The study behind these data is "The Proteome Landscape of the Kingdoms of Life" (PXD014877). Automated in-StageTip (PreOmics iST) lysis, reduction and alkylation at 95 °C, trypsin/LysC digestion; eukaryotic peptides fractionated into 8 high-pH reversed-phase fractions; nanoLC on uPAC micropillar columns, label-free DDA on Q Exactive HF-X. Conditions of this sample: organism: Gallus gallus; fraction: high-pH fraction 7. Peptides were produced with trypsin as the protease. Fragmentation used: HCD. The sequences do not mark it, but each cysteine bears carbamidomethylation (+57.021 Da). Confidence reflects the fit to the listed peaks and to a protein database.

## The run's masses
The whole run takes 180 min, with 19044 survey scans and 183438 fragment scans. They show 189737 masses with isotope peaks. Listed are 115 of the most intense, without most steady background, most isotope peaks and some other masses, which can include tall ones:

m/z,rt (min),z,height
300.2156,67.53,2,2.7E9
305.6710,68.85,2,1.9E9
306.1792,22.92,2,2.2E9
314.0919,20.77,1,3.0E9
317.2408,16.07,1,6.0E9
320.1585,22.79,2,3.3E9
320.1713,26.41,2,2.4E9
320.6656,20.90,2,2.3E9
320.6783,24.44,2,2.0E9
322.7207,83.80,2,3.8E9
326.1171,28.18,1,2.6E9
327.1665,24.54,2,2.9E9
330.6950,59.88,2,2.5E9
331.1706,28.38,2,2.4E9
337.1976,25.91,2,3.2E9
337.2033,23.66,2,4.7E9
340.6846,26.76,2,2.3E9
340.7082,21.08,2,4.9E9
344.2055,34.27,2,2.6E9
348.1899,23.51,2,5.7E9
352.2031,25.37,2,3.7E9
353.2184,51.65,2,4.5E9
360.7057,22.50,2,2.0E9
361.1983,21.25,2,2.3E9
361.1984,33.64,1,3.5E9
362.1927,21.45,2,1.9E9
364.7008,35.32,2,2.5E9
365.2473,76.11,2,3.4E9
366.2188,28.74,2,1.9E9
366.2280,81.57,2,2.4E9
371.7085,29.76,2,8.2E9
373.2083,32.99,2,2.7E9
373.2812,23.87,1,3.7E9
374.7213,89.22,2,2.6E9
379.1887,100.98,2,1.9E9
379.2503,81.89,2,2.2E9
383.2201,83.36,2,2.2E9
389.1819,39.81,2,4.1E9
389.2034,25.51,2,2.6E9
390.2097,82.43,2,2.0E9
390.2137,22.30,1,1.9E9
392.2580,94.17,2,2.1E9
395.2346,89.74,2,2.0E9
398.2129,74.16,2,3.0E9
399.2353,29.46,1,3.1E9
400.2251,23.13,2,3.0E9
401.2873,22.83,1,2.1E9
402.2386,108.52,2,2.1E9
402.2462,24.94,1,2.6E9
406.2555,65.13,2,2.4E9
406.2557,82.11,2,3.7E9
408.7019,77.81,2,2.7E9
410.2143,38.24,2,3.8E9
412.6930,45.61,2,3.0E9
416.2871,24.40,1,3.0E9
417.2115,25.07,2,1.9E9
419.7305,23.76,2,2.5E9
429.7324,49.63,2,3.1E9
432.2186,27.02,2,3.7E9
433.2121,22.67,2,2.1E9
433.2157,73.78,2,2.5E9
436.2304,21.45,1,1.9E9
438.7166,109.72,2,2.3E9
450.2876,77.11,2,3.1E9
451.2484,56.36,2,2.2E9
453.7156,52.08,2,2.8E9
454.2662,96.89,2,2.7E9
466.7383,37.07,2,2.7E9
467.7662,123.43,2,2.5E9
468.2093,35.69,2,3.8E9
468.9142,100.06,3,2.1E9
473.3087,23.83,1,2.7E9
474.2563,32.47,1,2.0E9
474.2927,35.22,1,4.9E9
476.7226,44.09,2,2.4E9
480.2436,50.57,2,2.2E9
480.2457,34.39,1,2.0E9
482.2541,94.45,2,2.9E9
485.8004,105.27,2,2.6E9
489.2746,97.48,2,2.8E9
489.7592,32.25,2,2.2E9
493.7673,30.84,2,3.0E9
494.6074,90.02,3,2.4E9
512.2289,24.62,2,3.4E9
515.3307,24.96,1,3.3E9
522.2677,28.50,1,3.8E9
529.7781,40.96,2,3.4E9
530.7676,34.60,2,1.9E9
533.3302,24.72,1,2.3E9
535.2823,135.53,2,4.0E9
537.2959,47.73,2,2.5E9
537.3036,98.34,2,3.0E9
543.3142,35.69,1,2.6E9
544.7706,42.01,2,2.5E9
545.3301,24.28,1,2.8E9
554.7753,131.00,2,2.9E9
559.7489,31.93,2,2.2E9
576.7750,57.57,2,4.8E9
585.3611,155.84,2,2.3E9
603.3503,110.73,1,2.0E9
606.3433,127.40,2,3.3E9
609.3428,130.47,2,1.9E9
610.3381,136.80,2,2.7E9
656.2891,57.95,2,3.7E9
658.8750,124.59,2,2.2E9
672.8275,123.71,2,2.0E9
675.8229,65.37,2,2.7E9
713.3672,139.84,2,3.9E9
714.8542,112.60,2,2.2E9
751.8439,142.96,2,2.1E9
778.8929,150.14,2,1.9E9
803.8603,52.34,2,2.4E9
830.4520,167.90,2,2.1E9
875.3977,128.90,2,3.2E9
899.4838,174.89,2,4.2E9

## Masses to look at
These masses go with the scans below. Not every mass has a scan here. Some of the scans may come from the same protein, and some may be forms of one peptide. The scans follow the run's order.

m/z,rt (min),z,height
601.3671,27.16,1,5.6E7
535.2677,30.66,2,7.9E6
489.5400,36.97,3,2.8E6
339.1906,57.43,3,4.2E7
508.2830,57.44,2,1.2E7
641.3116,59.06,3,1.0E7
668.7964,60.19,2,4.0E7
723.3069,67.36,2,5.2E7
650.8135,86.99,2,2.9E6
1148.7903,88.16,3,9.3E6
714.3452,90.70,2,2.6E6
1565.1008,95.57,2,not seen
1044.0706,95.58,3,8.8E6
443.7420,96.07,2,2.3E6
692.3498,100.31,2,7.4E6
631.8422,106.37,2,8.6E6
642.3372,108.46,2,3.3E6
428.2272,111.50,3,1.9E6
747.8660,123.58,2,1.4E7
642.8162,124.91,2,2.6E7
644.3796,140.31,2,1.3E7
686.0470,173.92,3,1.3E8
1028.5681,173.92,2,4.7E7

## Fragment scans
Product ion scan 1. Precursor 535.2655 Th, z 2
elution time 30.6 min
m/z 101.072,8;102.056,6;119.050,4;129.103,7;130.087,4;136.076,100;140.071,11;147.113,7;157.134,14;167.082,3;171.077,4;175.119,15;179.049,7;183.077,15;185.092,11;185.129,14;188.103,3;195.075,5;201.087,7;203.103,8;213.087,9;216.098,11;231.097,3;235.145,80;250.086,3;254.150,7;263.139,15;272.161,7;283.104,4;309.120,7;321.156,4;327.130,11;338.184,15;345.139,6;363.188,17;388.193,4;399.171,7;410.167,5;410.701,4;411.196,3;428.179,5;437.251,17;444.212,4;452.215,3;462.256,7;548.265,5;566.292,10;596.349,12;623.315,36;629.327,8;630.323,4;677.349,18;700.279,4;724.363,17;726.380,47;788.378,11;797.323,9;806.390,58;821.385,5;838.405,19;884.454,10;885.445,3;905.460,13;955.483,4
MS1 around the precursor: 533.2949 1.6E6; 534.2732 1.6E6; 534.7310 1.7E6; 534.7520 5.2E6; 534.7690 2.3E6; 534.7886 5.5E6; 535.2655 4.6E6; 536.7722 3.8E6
Peptide matches:
1. YVESQVSEK via the M+1 peak, 0.99
Source protein: Origin recognition complex subunit 3 (ORC3, A0A8V0XEB0)
Matched peaks: immonium Q (101.072); immonium E (102.056); y1-H2O+ (129.103); y1-NH3+ (130.087); immonium Y (136.076); y1+ (147.113); internal SQ-CO (188.103); internal SQ (216.098); a2+ (235.145); b2+ (263.139); internal ESQ-H2O (327.130); internal ESQ (345.139); y3+ (363.188); internal VESQ (444.212); y4+ (462.256); y6+ (677.349); y7-H2O+ (788.378); y7+ (806.390); y8+ (905.460)

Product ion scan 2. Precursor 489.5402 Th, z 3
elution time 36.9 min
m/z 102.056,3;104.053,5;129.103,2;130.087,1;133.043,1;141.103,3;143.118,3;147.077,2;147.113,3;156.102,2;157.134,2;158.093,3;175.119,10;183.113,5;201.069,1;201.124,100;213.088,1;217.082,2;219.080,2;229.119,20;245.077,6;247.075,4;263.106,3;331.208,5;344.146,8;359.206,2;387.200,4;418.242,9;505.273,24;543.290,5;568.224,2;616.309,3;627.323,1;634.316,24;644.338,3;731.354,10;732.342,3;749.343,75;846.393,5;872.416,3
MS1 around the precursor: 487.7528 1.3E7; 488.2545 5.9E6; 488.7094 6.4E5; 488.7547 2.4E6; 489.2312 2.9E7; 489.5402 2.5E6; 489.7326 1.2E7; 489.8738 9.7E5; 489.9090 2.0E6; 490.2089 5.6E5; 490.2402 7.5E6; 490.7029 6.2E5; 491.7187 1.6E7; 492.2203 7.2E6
Peptide matches:
1. SSEEEDYEHVSR, 0.45
2. DPDHHDDESRDK via the M+1 peak, 0.25
Source protein: Origin recognition complex subunit 3 (ORC3, A0A8V0XEB0), if the peptide is right
Matched peaks, assuming the first: immonium E (102.056); a2+ (147.077); y1-NH3+ (158.093); y1+ (175.119); y5+ (627.323)

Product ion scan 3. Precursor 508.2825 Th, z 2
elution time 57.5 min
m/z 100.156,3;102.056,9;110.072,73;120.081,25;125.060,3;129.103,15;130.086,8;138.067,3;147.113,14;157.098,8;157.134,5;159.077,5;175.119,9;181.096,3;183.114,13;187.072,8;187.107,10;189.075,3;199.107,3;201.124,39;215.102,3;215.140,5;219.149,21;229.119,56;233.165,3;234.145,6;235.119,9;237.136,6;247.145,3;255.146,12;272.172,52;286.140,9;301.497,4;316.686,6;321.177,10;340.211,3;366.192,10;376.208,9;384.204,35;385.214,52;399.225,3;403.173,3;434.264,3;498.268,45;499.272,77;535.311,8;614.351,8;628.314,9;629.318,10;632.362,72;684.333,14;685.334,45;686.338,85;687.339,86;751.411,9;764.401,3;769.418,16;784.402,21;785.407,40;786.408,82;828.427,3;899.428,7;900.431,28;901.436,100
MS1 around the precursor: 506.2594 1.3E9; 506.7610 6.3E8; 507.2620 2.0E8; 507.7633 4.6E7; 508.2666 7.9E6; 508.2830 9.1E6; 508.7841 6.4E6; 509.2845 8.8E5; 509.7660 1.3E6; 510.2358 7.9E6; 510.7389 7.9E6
Peptide matches:
1. FVHPTLSSK, 0.99
Source protein: Receptor expression-enhancing protein (REEP1, A0A8V0ZAQ0)
Matched peaks: immonium H (110.072); immonium F (120.081); y1-H2O+ (129.103); y1-NH3+ (130.086); y1+ (147.113); a2+ (219.149); y2+ (234.145); b2+ (247.145); y6++ (316.686); y3+ (321.177); b3-H2O+ (366.192); y7-H2O++ (376.208); b3+ (384.204); y7++ (385.214); internal PTLS (399.225); y4+ (434.264); prec-H2O++ (499.272); y5+ (535.311); y6-H2O+ (614.351); y6+ (632.362); y7-H2O+ (751.411); b7-H2O+ (764.401); y7+ (769.418)

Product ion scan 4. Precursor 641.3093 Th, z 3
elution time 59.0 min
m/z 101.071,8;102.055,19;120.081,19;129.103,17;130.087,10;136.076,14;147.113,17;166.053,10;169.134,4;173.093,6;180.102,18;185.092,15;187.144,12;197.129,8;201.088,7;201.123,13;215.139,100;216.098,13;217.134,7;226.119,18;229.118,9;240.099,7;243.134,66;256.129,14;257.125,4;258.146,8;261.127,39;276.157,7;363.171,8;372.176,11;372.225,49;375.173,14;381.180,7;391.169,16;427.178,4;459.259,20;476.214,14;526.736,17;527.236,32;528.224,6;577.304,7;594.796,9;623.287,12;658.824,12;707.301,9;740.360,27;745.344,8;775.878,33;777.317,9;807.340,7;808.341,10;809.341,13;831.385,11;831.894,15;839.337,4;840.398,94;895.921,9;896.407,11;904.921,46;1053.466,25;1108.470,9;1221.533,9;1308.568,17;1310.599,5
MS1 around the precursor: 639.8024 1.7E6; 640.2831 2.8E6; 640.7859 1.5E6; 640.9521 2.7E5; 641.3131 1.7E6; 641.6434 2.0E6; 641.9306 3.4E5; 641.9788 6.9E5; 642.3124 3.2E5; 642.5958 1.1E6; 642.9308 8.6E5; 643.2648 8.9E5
Peptide matches:
1. LEEAYQERDESISPQK, 0.99
Source protein: Origin recognition complex subunit 3 (ORC3, A0A8V0XEB0)
Matched peaks: immonium Q (101.071); immonium E (102.055); y1-H2O+ (129.103); y1-NH3+ (130.087); immonium Y (136.076); y1+ (147.113); internal EA-CO (173.093); internal SP (185.092); internal EA (201.088); internal SI (201.123); a2+ (215.139); internal PQ (226.119); b2+ (243.134); y2-NH3+ (258.146); b3+ (372.176); y3+ (372.225); y4+ (459.259); y10++ (594.796); y11++ (658.824); y12++ (740.360); y13++ (775.878); y14-H2O++ (831.385); y14-NH3++ (831.894); y14++ (840.398); y15-H2O++ (895.921); y15-NH3++ (896.407); y15++ (904.921)

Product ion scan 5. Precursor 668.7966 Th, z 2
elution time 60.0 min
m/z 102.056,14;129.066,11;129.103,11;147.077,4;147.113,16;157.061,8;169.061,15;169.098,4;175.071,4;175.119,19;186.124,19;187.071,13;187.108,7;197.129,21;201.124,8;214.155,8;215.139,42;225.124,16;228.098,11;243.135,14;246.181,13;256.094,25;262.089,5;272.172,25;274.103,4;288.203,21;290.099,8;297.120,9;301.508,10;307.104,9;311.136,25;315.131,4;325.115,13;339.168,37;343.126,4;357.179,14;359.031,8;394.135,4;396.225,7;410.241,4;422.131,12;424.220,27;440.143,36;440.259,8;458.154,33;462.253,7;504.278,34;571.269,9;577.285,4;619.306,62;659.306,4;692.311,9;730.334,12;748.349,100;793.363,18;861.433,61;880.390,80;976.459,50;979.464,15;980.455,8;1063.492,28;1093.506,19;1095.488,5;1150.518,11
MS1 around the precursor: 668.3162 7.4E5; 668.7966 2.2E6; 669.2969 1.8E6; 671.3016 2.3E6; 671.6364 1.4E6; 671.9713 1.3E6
Peptide matches:
1. EGSSDLEDSELR, 0.99
Source protein: Origin recognition complex subunit 3 (ORC3, A0A8V0XEB0)
Matched peaks: a1+ (102.056); internal SS-CO (147.077); internal SS-H2O (157.061); b2-H2O+ (169.061); internal SS (175.071); y1+ (175.119); b2+ (187.071); internal LE-CO (215.139); internal LE-H2O (225.124); internal LE (243.135); b3-H2O+ (256.094); b3+ (274.103); y2+ (288.203); internal SSD (290.099); b4-H2O+ (343.126); b5-H2O+ (458.154); y4+ (504.278); y5+ (619.306); y6-H2O+ (730.334); y6+ (748.349); y7+ (861.433); y8+ (976.459); y9+ (1063.492); y10+ (1150.518)

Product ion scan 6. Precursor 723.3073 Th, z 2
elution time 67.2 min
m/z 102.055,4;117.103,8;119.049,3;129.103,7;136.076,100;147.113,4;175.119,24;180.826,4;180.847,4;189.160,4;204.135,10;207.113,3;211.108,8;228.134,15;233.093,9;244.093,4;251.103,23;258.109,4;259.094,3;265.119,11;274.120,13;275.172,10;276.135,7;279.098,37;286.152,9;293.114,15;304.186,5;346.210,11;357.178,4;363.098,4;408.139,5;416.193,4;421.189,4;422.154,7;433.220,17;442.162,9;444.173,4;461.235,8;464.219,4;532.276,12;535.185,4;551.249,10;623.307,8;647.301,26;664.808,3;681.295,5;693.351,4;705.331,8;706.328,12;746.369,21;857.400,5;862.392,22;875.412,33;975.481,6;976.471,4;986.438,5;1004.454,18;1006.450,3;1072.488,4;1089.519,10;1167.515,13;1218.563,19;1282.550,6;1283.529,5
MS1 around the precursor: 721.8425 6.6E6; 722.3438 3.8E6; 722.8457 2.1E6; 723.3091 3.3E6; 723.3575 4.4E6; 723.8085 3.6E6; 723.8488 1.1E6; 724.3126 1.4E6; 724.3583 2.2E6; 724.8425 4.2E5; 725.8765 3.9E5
Peptide matches:
1. YDYEEVDADAAGK, 0.99
Source protein: Phosphoglucomutase-1 (Q2UZR2)
Matched peaks: immonium E (102.055); y1-H2O+ (129.103); immonium Y (136.076); y1+ (147.113); y2+ (204.135); a2+ (251.103); internal ADA (258.109); internal EE (259.094); internal YE-CO (265.119); y3+ (275.172); b2+ (279.098); internal YE (293.114); y4+ (346.210); internal DYE (408.139); internal YEE (422.154); b3+ (442.162); y5+ (461.235); y6+ (532.276); y7+ (647.301); y8+ (746.369); y9-H2O+ (857.400); y9+ (875.412); y10-H2O+ (986.438); y10+ (1004.454); y11+ (1167.515); y12+ (1282.550)
Probably mixed in: VQENIDVSAEADR (2+, m/z 723.35): y1+ (175.119); b2+ (228.134); b3+ (357.178); y8+ (862.392); y9+ (975.481); y10+ (1089.519); y11+ (1218.563)

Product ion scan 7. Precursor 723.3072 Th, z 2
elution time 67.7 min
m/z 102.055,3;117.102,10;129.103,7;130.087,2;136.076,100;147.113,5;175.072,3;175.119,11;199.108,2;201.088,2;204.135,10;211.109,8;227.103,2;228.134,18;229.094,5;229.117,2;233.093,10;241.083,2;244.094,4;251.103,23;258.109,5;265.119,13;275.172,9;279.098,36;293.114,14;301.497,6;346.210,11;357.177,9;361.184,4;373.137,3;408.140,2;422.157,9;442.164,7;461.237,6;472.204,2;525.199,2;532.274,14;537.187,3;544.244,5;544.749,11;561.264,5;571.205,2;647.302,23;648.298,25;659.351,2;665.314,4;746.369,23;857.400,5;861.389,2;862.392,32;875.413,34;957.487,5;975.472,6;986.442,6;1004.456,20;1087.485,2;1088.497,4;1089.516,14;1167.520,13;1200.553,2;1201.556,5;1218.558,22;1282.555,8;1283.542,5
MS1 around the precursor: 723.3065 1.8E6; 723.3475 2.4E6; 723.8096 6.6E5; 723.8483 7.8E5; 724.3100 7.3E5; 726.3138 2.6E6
Same precursor as scan 6. The peaks in common include that scan's y5+, y6+, y7+, y8+, y9+, y10+, y11+ and y12+.
Peptide matches:
1. YDYEEVDADAAGK, 0.99
Source protein: Phosphoglucomutase-1 (Q2UZR2)
Matched peaks: immonium E (102.055); y1-H2O+ (129.103); y1-NH3+ (130.087); immonium Y (136.076); y1+ (147.113); y2+ (204.135); internal EV-H2O (211.109); internal EV (229.117); a2+ (251.103); internal ADA (258.109); internal YE-CO (265.119); y3+ (275.172); b2+ (279.098); internal YE (293.114); y4+ (346.210); internal DADA (373.137); internal DYE (408.140); internal YEE (422.157); b3+ (442.164); y5+ (461.237); y6+ (532.274); internal DYEE (537.187); b4+ (571.205); y7+ (647.302); y8+ (746.369); y9-H2O+ (857.400); y9+ (875.413); y10-H2O+ (986.442); y10+ (1004.456); y11+ (1167.520); y12+ (1282.555)

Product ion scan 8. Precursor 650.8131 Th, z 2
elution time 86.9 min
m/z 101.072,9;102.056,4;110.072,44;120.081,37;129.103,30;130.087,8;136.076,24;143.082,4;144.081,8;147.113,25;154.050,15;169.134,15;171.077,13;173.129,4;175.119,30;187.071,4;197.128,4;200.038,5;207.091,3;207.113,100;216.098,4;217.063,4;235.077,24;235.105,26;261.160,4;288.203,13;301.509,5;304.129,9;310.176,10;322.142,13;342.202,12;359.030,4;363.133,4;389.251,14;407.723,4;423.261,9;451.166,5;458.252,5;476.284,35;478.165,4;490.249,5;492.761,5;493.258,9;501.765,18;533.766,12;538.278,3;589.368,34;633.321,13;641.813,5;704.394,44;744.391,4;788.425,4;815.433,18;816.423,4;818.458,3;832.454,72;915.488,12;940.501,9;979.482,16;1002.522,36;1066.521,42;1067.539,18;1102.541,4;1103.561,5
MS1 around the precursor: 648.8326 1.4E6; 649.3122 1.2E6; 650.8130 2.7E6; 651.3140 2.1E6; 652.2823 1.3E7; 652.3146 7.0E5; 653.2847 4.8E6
Peptide matches:
1. SFSM[Oxidation]QDLSTIR, 0.99
Source protein: Receptor expression-enhancing protein (REEP1, A0A8V0ZAQ0)
Matched peaks: immonium Q (101.072); immonium F (120.081); y1+ (175.119); a2+ (207.113); internal SM[Oxidation]-H2O (217.063); internal SM[Oxidation] (235.077); b2+ (235.105); y2+ (288.203); b3-H2O+ (304.129); b3+ (322.142); internal SM[Oxidation]Q (363.133); y3+ (389.251); y7-H2O++ (407.723); b4-H2O+ (451.166); y8-CH4SO++ (458.252); y4+ (476.284); y8++ (490.249); y9-CH4SO++ (501.765); y9++ (533.766); y5+ (589.368); prec-H2O++ (641.813); y6+ (704.394); y7-NH3+ (815.433); y7+ (832.454); y8-CH4SO+ (915.488); y8+ (979.482); y9-CH4SO+ (1002.522); y9+ (1066.521)

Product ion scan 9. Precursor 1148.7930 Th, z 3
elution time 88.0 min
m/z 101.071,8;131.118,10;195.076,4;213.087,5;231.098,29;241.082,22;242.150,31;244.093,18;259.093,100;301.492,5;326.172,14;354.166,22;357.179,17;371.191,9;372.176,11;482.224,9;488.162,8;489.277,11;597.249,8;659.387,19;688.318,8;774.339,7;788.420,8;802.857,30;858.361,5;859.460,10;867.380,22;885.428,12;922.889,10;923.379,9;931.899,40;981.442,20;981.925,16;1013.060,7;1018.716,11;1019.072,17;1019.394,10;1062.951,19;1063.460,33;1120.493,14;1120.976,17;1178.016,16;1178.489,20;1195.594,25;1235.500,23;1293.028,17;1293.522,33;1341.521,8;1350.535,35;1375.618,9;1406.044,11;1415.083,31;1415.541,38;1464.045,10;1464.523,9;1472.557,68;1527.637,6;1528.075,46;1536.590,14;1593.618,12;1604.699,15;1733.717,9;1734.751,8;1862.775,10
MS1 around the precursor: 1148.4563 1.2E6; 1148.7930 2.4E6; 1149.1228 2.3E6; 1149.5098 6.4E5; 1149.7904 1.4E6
Peptide matches:
1. EEIQDEDDDDDYVEEGGDEEEEAEGIRGEK via the M+1 peak, 0.99
Source protein: Acidic leucine-rich nuclear phosphoprotein 32 family member E (ANP32E, Q5F4A3)
Matched peaks: immonium Q (101.071); a2+ (231.098); b2-H2O+ (241.082); internal IQ (242.150); internal QD (244.093); b2+ (259.093); b3-H2O+ (354.166); internal IQD (357.179); internal EIQ (371.191); b3+ (372.176); b4-H2O+ (482.224); internal QDED (488.162); y4+ (489.277); b5-H2O+ (597.249); y6+ (659.387); y12++ (688.318); y14++ (774.339); y7+ (788.420); y15++ (802.857); y16-H2O++ (858.361); y8+ (859.460); y16++ (867.380); y17-H2O++ (922.889); y17-NH3++ (923.379); y17++ (931.899); y18++ (981.442); y19++ (1062.951); y19++ M+1 (1063.460); y20++ (1120.493); y22++ (1235.500); y23++ (1293.028); y23++ M+1 (1293.522); y24-H2O++ (1341.521); y24++ (1350.535); y12+ (1375.618); y25-H2O++ (1406.044); y26-NH3++ (1464.045); y26++ (1472.557); y27-NH3++ (1528.075); y27++ (1536.590); y15+ (1604.699); y16+ (1733.717); y17+ (1862.775)

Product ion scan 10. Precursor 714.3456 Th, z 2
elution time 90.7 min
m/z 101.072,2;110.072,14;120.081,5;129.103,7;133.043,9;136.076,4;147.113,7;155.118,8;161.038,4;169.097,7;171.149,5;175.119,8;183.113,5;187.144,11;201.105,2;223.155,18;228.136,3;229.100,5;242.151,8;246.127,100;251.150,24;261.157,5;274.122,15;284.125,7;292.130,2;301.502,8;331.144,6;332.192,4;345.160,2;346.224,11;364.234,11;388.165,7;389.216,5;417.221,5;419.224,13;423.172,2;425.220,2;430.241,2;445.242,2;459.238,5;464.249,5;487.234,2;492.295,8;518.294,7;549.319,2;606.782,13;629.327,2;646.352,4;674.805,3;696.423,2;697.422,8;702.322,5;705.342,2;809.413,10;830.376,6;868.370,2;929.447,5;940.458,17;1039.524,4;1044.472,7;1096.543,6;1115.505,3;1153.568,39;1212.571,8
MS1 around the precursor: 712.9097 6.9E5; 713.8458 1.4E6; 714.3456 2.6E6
Peptide matches:
1. CIGGVMYQVSANK via the M+1 peak, 0.99
Source protein: Zinc finger CCCH domain-containing protein 3 (ZC3H3, A0A8V0Y2C5)
Matched peaks: immonium Q (101.072); y1-H2O+ (129.103); a1+ (133.043); immonium Y (136.076); y1+ (147.113); internal QV (228.136); a2+ (246.127); y2+ (261.157); b2+ (274.122); internal YQ (292.130); b3+ (331.144); y3+ (332.192); internal GGVM (345.160); b4+ (388.165); y4+ (419.224); internal MYQ (423.172); a5+ (459.238); b5+ (487.234); y5+ (518.294); y6-NH3+ (629.327); y6+ (646.352); y7+ (809.413); y8+ (940.458); y9+ (1039.524); y10+ (1096.543); y11+ (1153.568)

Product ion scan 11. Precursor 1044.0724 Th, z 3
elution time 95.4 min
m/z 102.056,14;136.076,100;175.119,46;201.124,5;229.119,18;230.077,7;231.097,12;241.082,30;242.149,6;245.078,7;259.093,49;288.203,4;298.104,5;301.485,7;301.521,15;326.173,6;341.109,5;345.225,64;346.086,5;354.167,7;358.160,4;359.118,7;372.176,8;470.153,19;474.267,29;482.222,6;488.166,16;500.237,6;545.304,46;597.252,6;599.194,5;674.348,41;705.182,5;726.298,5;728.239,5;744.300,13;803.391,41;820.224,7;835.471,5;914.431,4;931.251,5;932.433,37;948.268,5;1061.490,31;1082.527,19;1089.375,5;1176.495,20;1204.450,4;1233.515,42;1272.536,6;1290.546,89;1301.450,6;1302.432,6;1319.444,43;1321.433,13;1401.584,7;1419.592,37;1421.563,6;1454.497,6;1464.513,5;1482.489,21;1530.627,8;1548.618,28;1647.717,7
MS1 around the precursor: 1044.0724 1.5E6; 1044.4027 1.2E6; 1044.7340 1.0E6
Peptide matches:
1. EEIQDEDDDDDYVEEGGDEEEEAEGIR via the M+1 peak, 0.99
Source protein: Acidic leucine-rich nuclear phosphoprotein 32 family member E (ANP32E, Q5F4A3)
Matched peaks: a1+ (102.056); immonium Y (136.076); y1+ (175.119); internal VE-CO (201.124); internal VE (229.119); internal GGD (230.077); a2+ (231.097); b2-H2O+ (241.082); internal IQ (242.149); internal DE (245.078); b2+ (259.093); y2+ (288.203); y3+ (345.225); internal DDD (346.086); b3-H2O+ (354.167); internal VEE (358.160); internal EGGD (359.118); b3+ (372.176); y4+ (474.267); b4-H2O+ (482.222); internal QDED (488.166); b4+ (500.237); y5+ (545.304); b5-H2O+ (597.252); y6+ (674.348); b6-H2O+ (726.298); b6+ (744.300); y7+ (803.391); y8-H2O+ (914.431); y8+ (932.433); y9+ (1061.490); b9+ (1089.375); y10+ (1176.495); y11+ (1233.515); y12-H2O+ (1272.536); y12+ (1290.546); b11-NH3+ (1302.432); b11+ (1319.444); y13-H2O+ (1401.584); y13+ (1419.592); b12-H2O+ (1464.513); b12+ (1482.489); y14-H2O+ (1530.627); y14+ (1548.618); y15+ (1647.717)

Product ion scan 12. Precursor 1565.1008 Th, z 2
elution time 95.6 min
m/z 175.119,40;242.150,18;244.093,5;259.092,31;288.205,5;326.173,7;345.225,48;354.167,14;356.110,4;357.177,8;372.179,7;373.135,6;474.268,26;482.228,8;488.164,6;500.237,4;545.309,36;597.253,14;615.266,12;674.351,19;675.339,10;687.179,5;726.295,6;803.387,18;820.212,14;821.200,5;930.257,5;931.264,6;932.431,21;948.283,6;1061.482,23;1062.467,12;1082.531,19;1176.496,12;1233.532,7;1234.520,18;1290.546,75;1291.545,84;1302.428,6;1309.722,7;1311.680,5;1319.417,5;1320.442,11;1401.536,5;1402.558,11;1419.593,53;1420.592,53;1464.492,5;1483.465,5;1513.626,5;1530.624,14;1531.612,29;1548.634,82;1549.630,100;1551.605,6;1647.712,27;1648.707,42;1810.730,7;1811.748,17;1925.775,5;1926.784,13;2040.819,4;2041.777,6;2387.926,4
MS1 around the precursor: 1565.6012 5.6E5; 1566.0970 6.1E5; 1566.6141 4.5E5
Peptide matches:
1. EEIQDEDDDDDYVEEGGDEEEEAEGIR, 0.99
Source protein: Acidic leucine-rich nuclear phosphoprotein 32 family member E (ANP32E, Q5F4A3)
Matched peaks: y1+ (175.119); internal IQ (242.150); internal QD (244.093); b2+ (259.092); y2+ (288.205); y3+ (345.225); b3-H2O+ (354.167); internal IQD (357.177); b3+ (372.179); internal QDE (373.135); y4+ (474.268); b4-H2O+ (482.228); internal QDED (488.164); b4+ (500.237); y5+ (545.309); b5-H2O+ (597.253); b5+ (615.266); y6+ (674.351); b6-H2O+ (726.295); y7+ (803.387); y8+ (932.431); y9+ (1061.482); y10+ (1176.496); y11+ (1233.532); y12+ (1290.546); y12+ M+1 (1291.545); b11-NH3+ (1302.428); b11+ (1319.417); y13-NH3+ (1402.558); y13+ (1419.593); y13+ M+1 (1420.592); b12-H2O+ (1464.492); y14-H2O+ (1530.624); y14-NH3+ (1531.612); y14+ (1548.634); y14+ M+1 (1549.630); y15+ (1647.712); y15+ M+1 (1648.707); y16+ (1810.730); y17+ (1925.775); y18+ (2040.819)

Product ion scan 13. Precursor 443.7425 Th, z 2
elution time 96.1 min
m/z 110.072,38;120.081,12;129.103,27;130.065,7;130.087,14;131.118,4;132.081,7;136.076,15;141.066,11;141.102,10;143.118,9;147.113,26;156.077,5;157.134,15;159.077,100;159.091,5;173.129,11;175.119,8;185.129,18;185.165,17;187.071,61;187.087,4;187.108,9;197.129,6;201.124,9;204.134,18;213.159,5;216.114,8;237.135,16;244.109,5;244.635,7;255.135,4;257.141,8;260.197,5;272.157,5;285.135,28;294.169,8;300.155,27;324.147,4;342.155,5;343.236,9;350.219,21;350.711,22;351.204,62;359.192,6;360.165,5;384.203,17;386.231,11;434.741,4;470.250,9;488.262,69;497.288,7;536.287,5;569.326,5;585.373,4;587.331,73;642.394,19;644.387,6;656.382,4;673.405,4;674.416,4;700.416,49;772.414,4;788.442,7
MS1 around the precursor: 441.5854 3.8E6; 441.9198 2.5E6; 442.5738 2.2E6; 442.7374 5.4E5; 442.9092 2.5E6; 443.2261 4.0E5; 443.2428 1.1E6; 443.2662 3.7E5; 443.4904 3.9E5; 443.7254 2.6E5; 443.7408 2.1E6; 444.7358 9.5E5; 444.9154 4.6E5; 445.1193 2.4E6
Peptide matches:
1. DALVHFGK, 0.99
Source protein: Receptor expression-enhancing protein (REEP1, A0A8V0ZAQ0)
Matched peaks: immonium H (110.072); immonium F (120.081); y1-H2O+ (129.103); y1-NH3+ (130.087); y1+ (147.113); internal AL-CO (157.134); a2+ (159.077); internal AL (185.129); internal LV-CO (185.165); b2+ (187.071); y2-NH3+ (187.108); y2+ (204.134); internal LV (213.159); internal VH (237.135); y4++ (244.635); internal HF-CO (257.141); internal HF (285.135); y5++ (294.169); b3+ (300.155); internal HFG (342.155); internal LVH (350.219); y6++ (350.711); y3+ (351.204); internal VHF (384.203); y7++ (386.231); prec-H2O++ (434.741); y4-H2O+ (470.250); y4+ (488.262); internal LVHF (497.288); b5+ (536.287); y5+ (587.331); y6+ (700.416)

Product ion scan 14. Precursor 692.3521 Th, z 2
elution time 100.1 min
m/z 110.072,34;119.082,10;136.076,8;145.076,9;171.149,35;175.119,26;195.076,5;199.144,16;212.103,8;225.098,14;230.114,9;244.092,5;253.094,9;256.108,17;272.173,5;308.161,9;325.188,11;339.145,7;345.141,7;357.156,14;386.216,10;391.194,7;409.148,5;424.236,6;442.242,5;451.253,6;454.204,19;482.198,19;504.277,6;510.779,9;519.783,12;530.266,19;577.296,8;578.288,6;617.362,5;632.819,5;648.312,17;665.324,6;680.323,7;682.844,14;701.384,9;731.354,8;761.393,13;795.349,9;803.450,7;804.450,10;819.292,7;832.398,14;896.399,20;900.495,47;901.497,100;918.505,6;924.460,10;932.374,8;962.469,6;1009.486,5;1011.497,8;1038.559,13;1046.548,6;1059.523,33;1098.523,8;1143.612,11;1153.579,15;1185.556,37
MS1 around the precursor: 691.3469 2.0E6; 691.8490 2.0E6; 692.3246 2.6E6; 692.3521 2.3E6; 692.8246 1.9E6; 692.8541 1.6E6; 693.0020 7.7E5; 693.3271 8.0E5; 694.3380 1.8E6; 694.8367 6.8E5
Peptide matches:
1. VVSSSYLFDNPR, 0.99
Source protein: Zinc finger CCCH domain-containing protein 3 (ZC3H3, A0A8V0Y2C5)
Matched peaks: immonium Y (136.076); a2+ (171.149); y1+ (175.119); b2+ (199.144); y2+ (272.173); y3+ (386.216); y5+ (648.312); y6+ (761.393); y7+ (924.460); y8+ (1011.497); y9+ (1098.523); y10+ (1185.556)

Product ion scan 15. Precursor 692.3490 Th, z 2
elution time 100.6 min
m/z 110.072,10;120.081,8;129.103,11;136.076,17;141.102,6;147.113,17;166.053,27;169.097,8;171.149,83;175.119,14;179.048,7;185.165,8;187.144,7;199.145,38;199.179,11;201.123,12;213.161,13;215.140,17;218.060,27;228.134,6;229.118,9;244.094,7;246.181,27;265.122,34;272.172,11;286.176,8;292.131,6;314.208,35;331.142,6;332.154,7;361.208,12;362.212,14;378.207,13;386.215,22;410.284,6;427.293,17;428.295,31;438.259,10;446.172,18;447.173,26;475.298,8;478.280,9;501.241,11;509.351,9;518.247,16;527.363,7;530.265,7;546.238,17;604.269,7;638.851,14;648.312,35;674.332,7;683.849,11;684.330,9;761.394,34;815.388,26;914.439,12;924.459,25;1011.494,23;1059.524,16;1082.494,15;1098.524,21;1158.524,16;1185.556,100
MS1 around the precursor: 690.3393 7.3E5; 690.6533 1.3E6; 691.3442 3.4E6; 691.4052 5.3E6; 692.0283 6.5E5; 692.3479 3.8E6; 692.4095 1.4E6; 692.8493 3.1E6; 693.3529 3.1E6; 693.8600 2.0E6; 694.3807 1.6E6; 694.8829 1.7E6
Same precursor as scan 14. Shared peaks include scan 14's y2+, y3+, y5+, y6+, y7+, y8+, y9+ and y10+.
Peptide matches:
1. VVSSSYLFDNPR, 0.99
Source protein: Zinc finger CCCH domain-containing protein 3 (ZC3H3, A0A8V0Y2C5)
Matched peaks: immonium F (120.081); immonium Y (136.076); a2+ (171.149); y1+ (175.119); b2+ (199.145); y2+ (272.172); b3+ (286.176); y3+ (386.215); y4+ (501.241); y5+ (648.312); y6+ (761.394); y7+ (924.459); y8+ (1011.494); y9+ (1098.524); y10+ (1185.556)

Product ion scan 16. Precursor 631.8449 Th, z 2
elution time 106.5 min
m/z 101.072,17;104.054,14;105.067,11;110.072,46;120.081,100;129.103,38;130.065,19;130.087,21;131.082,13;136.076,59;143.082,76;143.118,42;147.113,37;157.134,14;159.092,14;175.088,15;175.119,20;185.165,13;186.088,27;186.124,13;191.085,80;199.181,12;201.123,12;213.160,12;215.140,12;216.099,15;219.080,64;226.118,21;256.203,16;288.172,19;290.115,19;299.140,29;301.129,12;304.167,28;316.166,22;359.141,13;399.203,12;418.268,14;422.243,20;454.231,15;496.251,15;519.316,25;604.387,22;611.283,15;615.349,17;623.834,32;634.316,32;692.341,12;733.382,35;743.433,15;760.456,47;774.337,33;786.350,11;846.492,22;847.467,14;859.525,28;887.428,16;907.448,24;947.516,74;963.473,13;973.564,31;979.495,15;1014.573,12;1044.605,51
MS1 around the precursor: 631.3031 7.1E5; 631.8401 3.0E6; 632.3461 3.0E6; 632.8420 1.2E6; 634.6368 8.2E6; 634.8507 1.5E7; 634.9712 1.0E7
Peptide matches:
1. SMANVQLTSLAK, 0.99
Source protein: Acidic leucine-rich nuclear phosphoprotein 32 family member E (ANP32E, Q5F4A3)
Matched peaks: immonium Q (101.072); immonium M (104.054); y1-H2O+ (129.103); y1-NH3+ (130.087); y1+ (147.113); a2+ (191.085); y2-NH3+ (201.123); b2+ (219.080); b3+ (290.115); y4+ (418.268); y5+ (519.316); y7-NH3+ (743.433); y7+ (760.456); y8+ (859.525); y9+ (973.564); y10+ (1044.605)

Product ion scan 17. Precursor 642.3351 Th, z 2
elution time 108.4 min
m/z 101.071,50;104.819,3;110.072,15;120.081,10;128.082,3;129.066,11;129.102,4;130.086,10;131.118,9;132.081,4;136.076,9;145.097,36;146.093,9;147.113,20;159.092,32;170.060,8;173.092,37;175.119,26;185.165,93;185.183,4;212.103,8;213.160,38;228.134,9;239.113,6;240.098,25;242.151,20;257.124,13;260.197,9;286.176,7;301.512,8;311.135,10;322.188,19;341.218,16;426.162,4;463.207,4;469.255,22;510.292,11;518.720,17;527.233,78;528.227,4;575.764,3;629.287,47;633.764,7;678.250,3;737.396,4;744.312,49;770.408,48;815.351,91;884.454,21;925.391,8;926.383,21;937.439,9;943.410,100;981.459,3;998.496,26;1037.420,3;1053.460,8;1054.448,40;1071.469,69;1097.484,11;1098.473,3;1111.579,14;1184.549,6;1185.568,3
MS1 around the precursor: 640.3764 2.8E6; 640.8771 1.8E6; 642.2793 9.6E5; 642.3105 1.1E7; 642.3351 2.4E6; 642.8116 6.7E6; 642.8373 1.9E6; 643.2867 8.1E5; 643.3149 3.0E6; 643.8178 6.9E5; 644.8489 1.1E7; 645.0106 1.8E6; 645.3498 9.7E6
Peptide matches:
1. TALNNPYSYLK, 0.99
Source protein: Origin recognition complex subunit 3 (ORC3, A0A8V0XEB0)
Matched peaks: y1-H2O+ (129.102); y1-NH3+ (130.086); immonium Y (136.076); a2+ (145.097); y1+ (147.113); b2+ (173.092); y2+ (260.197); b3+ (286.176); y4+ (510.292); y6+ (770.408); y7+ (884.454); y8-NH3+ (981.459); y8+ (998.496); y9+ (1111.579)

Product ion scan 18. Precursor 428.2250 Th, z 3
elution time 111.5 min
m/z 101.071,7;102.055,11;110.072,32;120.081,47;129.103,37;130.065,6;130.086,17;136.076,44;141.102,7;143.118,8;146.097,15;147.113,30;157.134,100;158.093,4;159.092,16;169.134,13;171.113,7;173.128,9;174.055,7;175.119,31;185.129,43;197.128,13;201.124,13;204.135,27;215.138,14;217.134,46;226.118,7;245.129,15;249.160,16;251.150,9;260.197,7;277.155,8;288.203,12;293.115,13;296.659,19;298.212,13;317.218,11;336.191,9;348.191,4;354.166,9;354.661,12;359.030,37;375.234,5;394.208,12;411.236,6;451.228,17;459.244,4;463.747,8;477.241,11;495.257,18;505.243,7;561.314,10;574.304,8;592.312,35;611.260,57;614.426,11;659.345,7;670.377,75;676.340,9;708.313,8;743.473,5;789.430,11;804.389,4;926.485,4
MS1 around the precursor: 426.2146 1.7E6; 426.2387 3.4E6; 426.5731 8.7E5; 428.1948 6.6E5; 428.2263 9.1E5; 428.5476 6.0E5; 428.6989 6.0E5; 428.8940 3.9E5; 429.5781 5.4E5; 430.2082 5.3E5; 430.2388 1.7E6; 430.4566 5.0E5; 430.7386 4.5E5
Peptide matches:
1. IALYETPTGW[Trp->Kynurenin]K, 0.85
Source protein: Phosphoglucomutase-1 (Q2UZR2)
Matched peaks: immonium E (102.055); y1-H2O+ (129.103); y1-NH3+ (130.086); immonium Y (136.076); y1+ (147.113); a2+ (157.134); immonium W (159.092); b2+ (185.129); y5++ (296.659); b3+ (298.212); internal ALY (348.191); y3+ (394.208); y4+ (495.257); y5-H2O+ (574.304); y5+ (592.312); y7-H2O+ (804.389)

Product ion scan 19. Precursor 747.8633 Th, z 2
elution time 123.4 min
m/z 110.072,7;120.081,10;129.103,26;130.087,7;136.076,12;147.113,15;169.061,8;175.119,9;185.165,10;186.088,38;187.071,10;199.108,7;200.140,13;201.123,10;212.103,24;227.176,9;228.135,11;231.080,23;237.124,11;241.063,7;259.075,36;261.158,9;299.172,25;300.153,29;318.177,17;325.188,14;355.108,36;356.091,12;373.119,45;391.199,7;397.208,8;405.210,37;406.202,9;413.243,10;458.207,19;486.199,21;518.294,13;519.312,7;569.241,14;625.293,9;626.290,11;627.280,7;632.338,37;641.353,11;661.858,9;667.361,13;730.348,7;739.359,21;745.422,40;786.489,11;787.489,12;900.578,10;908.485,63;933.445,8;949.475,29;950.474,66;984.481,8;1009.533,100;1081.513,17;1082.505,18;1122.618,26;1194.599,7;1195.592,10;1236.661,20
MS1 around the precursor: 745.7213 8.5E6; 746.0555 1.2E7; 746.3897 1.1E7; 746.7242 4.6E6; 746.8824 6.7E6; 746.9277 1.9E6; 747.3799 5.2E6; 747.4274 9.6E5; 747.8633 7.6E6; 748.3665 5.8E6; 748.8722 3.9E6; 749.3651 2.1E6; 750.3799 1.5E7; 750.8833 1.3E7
Peptide matches: no peptide assigned

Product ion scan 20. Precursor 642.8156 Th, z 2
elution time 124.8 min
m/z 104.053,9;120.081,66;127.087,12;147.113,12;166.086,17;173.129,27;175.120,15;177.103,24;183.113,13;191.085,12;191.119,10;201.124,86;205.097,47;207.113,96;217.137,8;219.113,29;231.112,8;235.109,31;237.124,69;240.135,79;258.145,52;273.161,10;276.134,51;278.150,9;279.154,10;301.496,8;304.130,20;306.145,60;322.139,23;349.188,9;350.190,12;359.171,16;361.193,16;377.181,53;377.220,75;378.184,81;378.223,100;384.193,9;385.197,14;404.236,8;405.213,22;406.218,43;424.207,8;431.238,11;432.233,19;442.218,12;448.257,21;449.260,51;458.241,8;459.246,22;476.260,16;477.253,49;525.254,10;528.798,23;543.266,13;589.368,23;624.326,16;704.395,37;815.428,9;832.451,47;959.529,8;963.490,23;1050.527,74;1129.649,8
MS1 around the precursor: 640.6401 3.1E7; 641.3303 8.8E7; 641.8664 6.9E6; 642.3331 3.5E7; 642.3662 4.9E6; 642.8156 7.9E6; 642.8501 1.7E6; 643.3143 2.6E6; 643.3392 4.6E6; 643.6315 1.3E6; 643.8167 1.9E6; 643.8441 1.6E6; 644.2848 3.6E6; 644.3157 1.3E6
Compared with scan 8, this peptide measures about 15.99 Da lighter. Shared peaks include that scan's b2+, b3+, y1+, y5+, y6+ and y7+. Moved by the same mass: scan 8's y8+ to 963.490, y9+ to 1050.527.
Peptide matches:
1. SFSMQDLSTIR, 0.99
Source protein: Receptor expression-enhancing protein (REEP1, A0A8V0ZAQ0)
Matched peaks: immonium M (104.053); immonium F (120.081); y1+ (175.120); a2+ (207.113); b2+ (235.109); b3-H2O+ (304.130); b3+ (322.139); y5+ (589.368); y6+ (704.395); y7-NH3+ (815.428); y7+ (832.451); y8+ (963.490); y9+ (1050.527)

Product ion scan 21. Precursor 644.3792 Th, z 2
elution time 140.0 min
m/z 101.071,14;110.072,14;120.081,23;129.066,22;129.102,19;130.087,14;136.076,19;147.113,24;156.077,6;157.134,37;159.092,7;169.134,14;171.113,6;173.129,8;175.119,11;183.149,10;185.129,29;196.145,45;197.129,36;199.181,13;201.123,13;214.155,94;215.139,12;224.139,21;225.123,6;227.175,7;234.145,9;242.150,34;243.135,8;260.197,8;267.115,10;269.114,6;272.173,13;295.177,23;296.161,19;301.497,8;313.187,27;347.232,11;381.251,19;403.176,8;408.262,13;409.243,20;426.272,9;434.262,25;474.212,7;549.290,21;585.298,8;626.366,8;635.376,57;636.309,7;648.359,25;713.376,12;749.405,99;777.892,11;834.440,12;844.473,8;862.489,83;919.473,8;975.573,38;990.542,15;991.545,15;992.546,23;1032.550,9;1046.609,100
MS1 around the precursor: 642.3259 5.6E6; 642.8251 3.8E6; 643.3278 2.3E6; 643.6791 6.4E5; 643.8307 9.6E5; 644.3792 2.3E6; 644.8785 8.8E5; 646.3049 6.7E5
Peptide matches:
1. QIALLTVDSSLK, 0.99
Source protein: Origin recognition complex subunit 3 (ORC3, A0A8V0XEB0)
Matched peaks: a1+ (101.071); y1-H2O+ (129.102); y1-NH3+ (130.087); y1+ (147.113); internal IA-CO (157.134); internal TV-CO (173.129); internal IA (185.129); internal LT-H2O (197.129); internal LL-CO (199.181); internal TV (201.123); a2+ (214.155); internal LT (215.139); b2-H2O+ (224.139); b2-NH3+ (225.123); internal LL (227.175); b2+ (242.150); y2+ (260.197); b3-H2O+ (295.177); b3-NH3+ (296.161); b3+ (313.187); y3+ (347.232); b4-H2O+ (408.262); b4-NH3+ (409.243); b4+ (426.272); y4+ (434.262); y5+ (549.290); prec-H2O++ (635.376); y6+ (648.359); y7+ (749.405); y8-H2O+ (844.473); y8+ (862.489); y9+ (975.573); y10+ (1046.609)

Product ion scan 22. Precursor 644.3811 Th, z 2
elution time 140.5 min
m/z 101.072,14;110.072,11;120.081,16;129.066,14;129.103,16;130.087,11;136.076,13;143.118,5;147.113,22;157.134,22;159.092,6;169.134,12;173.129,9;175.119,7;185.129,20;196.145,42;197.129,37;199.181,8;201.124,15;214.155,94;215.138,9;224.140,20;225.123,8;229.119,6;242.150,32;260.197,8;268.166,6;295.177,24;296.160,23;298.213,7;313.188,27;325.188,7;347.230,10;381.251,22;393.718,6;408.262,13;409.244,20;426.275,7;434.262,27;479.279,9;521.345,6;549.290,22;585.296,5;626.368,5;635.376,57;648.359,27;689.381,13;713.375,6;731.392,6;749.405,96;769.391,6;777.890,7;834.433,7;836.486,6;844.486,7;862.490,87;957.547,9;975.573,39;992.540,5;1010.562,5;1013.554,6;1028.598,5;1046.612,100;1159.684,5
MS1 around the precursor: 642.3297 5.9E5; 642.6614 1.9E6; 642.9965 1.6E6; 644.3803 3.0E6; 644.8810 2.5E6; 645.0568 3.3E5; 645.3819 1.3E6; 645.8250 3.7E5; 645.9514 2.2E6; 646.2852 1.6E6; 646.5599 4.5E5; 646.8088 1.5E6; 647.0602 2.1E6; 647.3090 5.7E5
The same precursor as scan 21. The peaks in common include that scan's y3+, y4+, y5+, y6+, y7+, y8+, y9+ and y10+.
Peptide matches:
1. QIALLTVDSSLK, 0.99
Source protein: Origin recognition complex subunit 3 (ORC3, A0A8V0XEB0)
Matched peaks: a1+ (101.072); y1-H2O+ (129.103); y1-NH3+ (130.087); y1+ (147.113); internal IA-CO (157.134); internal TV-CO (173.129); internal IA (185.129); internal LT-H2O (197.129); internal TV (201.124); a2+ (214.155); internal LT (215.138); b2-H2O+ (224.140); b2-NH3+ (225.123); b2+ (242.150); y2+ (260.197); b3-H2O+ (295.177); b3-NH3+ (296.160); internal IAL (298.213); b3+ (313.188); y3+ (347.230); b4-H2O+ (408.262); b4-NH3+ (409.244); b4+ (426.275); y4+ (434.262); b5-H2O+ (521.345); y5+ (549.290); prec-H2O++ (635.376); y6+ (648.359); y7-H2O+ (731.392); y7+ (749.405); b8-H2O+ (836.486); y8-H2O+ (844.486); y8+ (862.490); y9+ (975.573); b10-H2O+ (1010.562); y10-H2O+ (1028.598); y10+ (1046.612)

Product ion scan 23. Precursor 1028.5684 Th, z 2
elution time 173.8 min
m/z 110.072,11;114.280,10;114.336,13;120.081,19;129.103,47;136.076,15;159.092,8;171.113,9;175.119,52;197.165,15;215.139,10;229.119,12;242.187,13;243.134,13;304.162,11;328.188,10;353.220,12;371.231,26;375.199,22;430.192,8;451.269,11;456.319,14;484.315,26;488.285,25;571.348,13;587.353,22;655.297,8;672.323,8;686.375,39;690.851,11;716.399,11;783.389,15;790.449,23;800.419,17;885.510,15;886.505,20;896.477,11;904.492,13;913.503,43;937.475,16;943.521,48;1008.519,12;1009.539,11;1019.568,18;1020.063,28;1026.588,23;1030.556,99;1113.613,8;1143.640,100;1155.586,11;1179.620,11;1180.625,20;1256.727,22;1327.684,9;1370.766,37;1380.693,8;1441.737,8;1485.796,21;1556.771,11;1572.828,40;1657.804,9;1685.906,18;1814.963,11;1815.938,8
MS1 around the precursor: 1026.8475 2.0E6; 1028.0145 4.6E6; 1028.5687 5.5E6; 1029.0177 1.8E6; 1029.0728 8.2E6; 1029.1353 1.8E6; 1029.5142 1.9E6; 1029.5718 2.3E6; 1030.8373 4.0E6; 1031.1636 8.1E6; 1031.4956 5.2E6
Peptide matches:
1. KLELSDNIISGGLEVLAER, 0.99
Source protein: Acidic leucine-rich nuclear phosphoprotein 32 family member E (ANP32E, Q5F4A3)
Matched peaks: internal GL (171.113); y1+ (175.119); internal LE-CO (215.139); b2+ (242.187); internal LE (243.134); y2+ (304.162); b3-H2O+ (353.220); b3+ (371.231); y3+ (375.199); internal LSDN (430.192); a4+ (456.319); b4+ (484.315); y4+ (488.285); b5+ (571.348); y5+ (587.353); b6+ (686.375); y6+ (716.399); b7-NH3+ (783.389); b7+ (800.419); a8+ (885.510); y8+ (886.505); b8-NH3+ (896.477); b8+ (913.503); y9+ (943.521); prec-H2O++ (1019.568); prec-NH3++ (1020.063); b9+ (1026.588); y10+ (1030.556); b10+ (1113.613); y11+ (1143.640); y12+ (1256.727); y13+ (1370.766); y14+ (1485.796); y15+ (1572.828); y16+ (1685.906); y17+ (1814.963)
Probably mixed in: LDVATDNFFQNPELYIR (2+, m/z 1028.01): b2+ (229.119); b3+ (328.188); y3+ (451.269); y6+ (790.449); y7+ (904.492); y9+ (1179.620)

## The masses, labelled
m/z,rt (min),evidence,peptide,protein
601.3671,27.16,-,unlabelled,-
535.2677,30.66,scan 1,YVESQVSEK via the M+1 peak,ORC3
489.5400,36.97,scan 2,SSEEEDYEHVSR (only a guess),"ORC3, if the peptide is right"
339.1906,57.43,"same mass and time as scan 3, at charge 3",FVHPTLSSK,REEP1
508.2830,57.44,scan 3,FVHPTLSSK,REEP1
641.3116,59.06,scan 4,LEEAYQERDESISPQK,ORC3
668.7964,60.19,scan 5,EGSSDLEDSELR,ORC3
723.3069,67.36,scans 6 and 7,YDYEEVDADAAGK,Phosphoglucomutase-1 (Q2UZR2)
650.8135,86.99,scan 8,SFSM[Oxidation]QDLSTIR,REEP1
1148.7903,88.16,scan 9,EEIQDEDDDDDYVEEGGDEEEEAEGIRGEK via the M+1 peak,ANP32E
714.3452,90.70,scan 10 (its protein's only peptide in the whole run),CIGGVMYQVSANK via the M+1 peak,ZC3H3 (rests on one peptide)
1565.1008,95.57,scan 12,EEIQDEDDDDDYVEEGGDEEEEAEGIR,ANP32E
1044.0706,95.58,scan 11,EEIQDEDDDDDYVEEGGDEEEEAEGIR via the M+1 peak,ANP32E
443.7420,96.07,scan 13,DALVHFGK,REEP1
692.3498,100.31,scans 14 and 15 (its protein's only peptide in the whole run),VVSSSYLFDNPR,ZC3H3 (rests on one peptide)
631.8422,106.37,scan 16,SMANVQLTSLAK,ANP32E
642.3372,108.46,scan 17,TALNNPYSYLK,ORC3
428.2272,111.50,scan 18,IALYETPTGW[Trp->Kynurenin]K,Phosphoglucomutase-1 (Q2UZR2)
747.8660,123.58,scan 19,unlabelled,-
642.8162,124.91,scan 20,SFSMQDLSTIR,REEP1
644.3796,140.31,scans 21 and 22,QIALLTVDSSLK,ORC3
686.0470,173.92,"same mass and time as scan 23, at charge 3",KLELSDNIISGGLEVLAER,ANP32E
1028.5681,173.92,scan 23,KLELSDNIISGGLEVLAER,ANP32E

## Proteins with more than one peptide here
- Scans 1, 4, 5, 17, 21 and 22: 5 peptides of Origin recognition complex subunit 3 (ORC3, A0A8V0XEB0). These scans cover residues 32-43, 376-396, 505-520 and 603-613 of its 713 residues. Scan 2 may belong here too.
- Scans 3, 8, 13 and 20: 3 peptides of Receptor expression-enhancing protein (REEP1, A0A8V0ZAQ0). These scans cover residues 91-99, 116-123 and 165-175 of its 292 residues.
- Scans 6, 7 and 18: 2 peptides of Phosphoglucomutase-1 (Q2UZR2). These scans cover residues 350-360 and 428-440 of its 603 residues.
- Scans 9, 11, 12, 16 and 23: 4 peptides of Acidic leucine-rich nuclear phosphoprotein 32 family member E (ANP32E, Q5F4A3). These scans cover residues 48-59, 68-86 and 213-242 of its 256 residues.
- Scans 10, 14 and 15: 2 peptides of Zinc finger CCCH domain-containing protein 3 (ZC3H3, A0A8V0Y2C5). These scans cover residues 250-261 and 658-670 of its 1007 residues.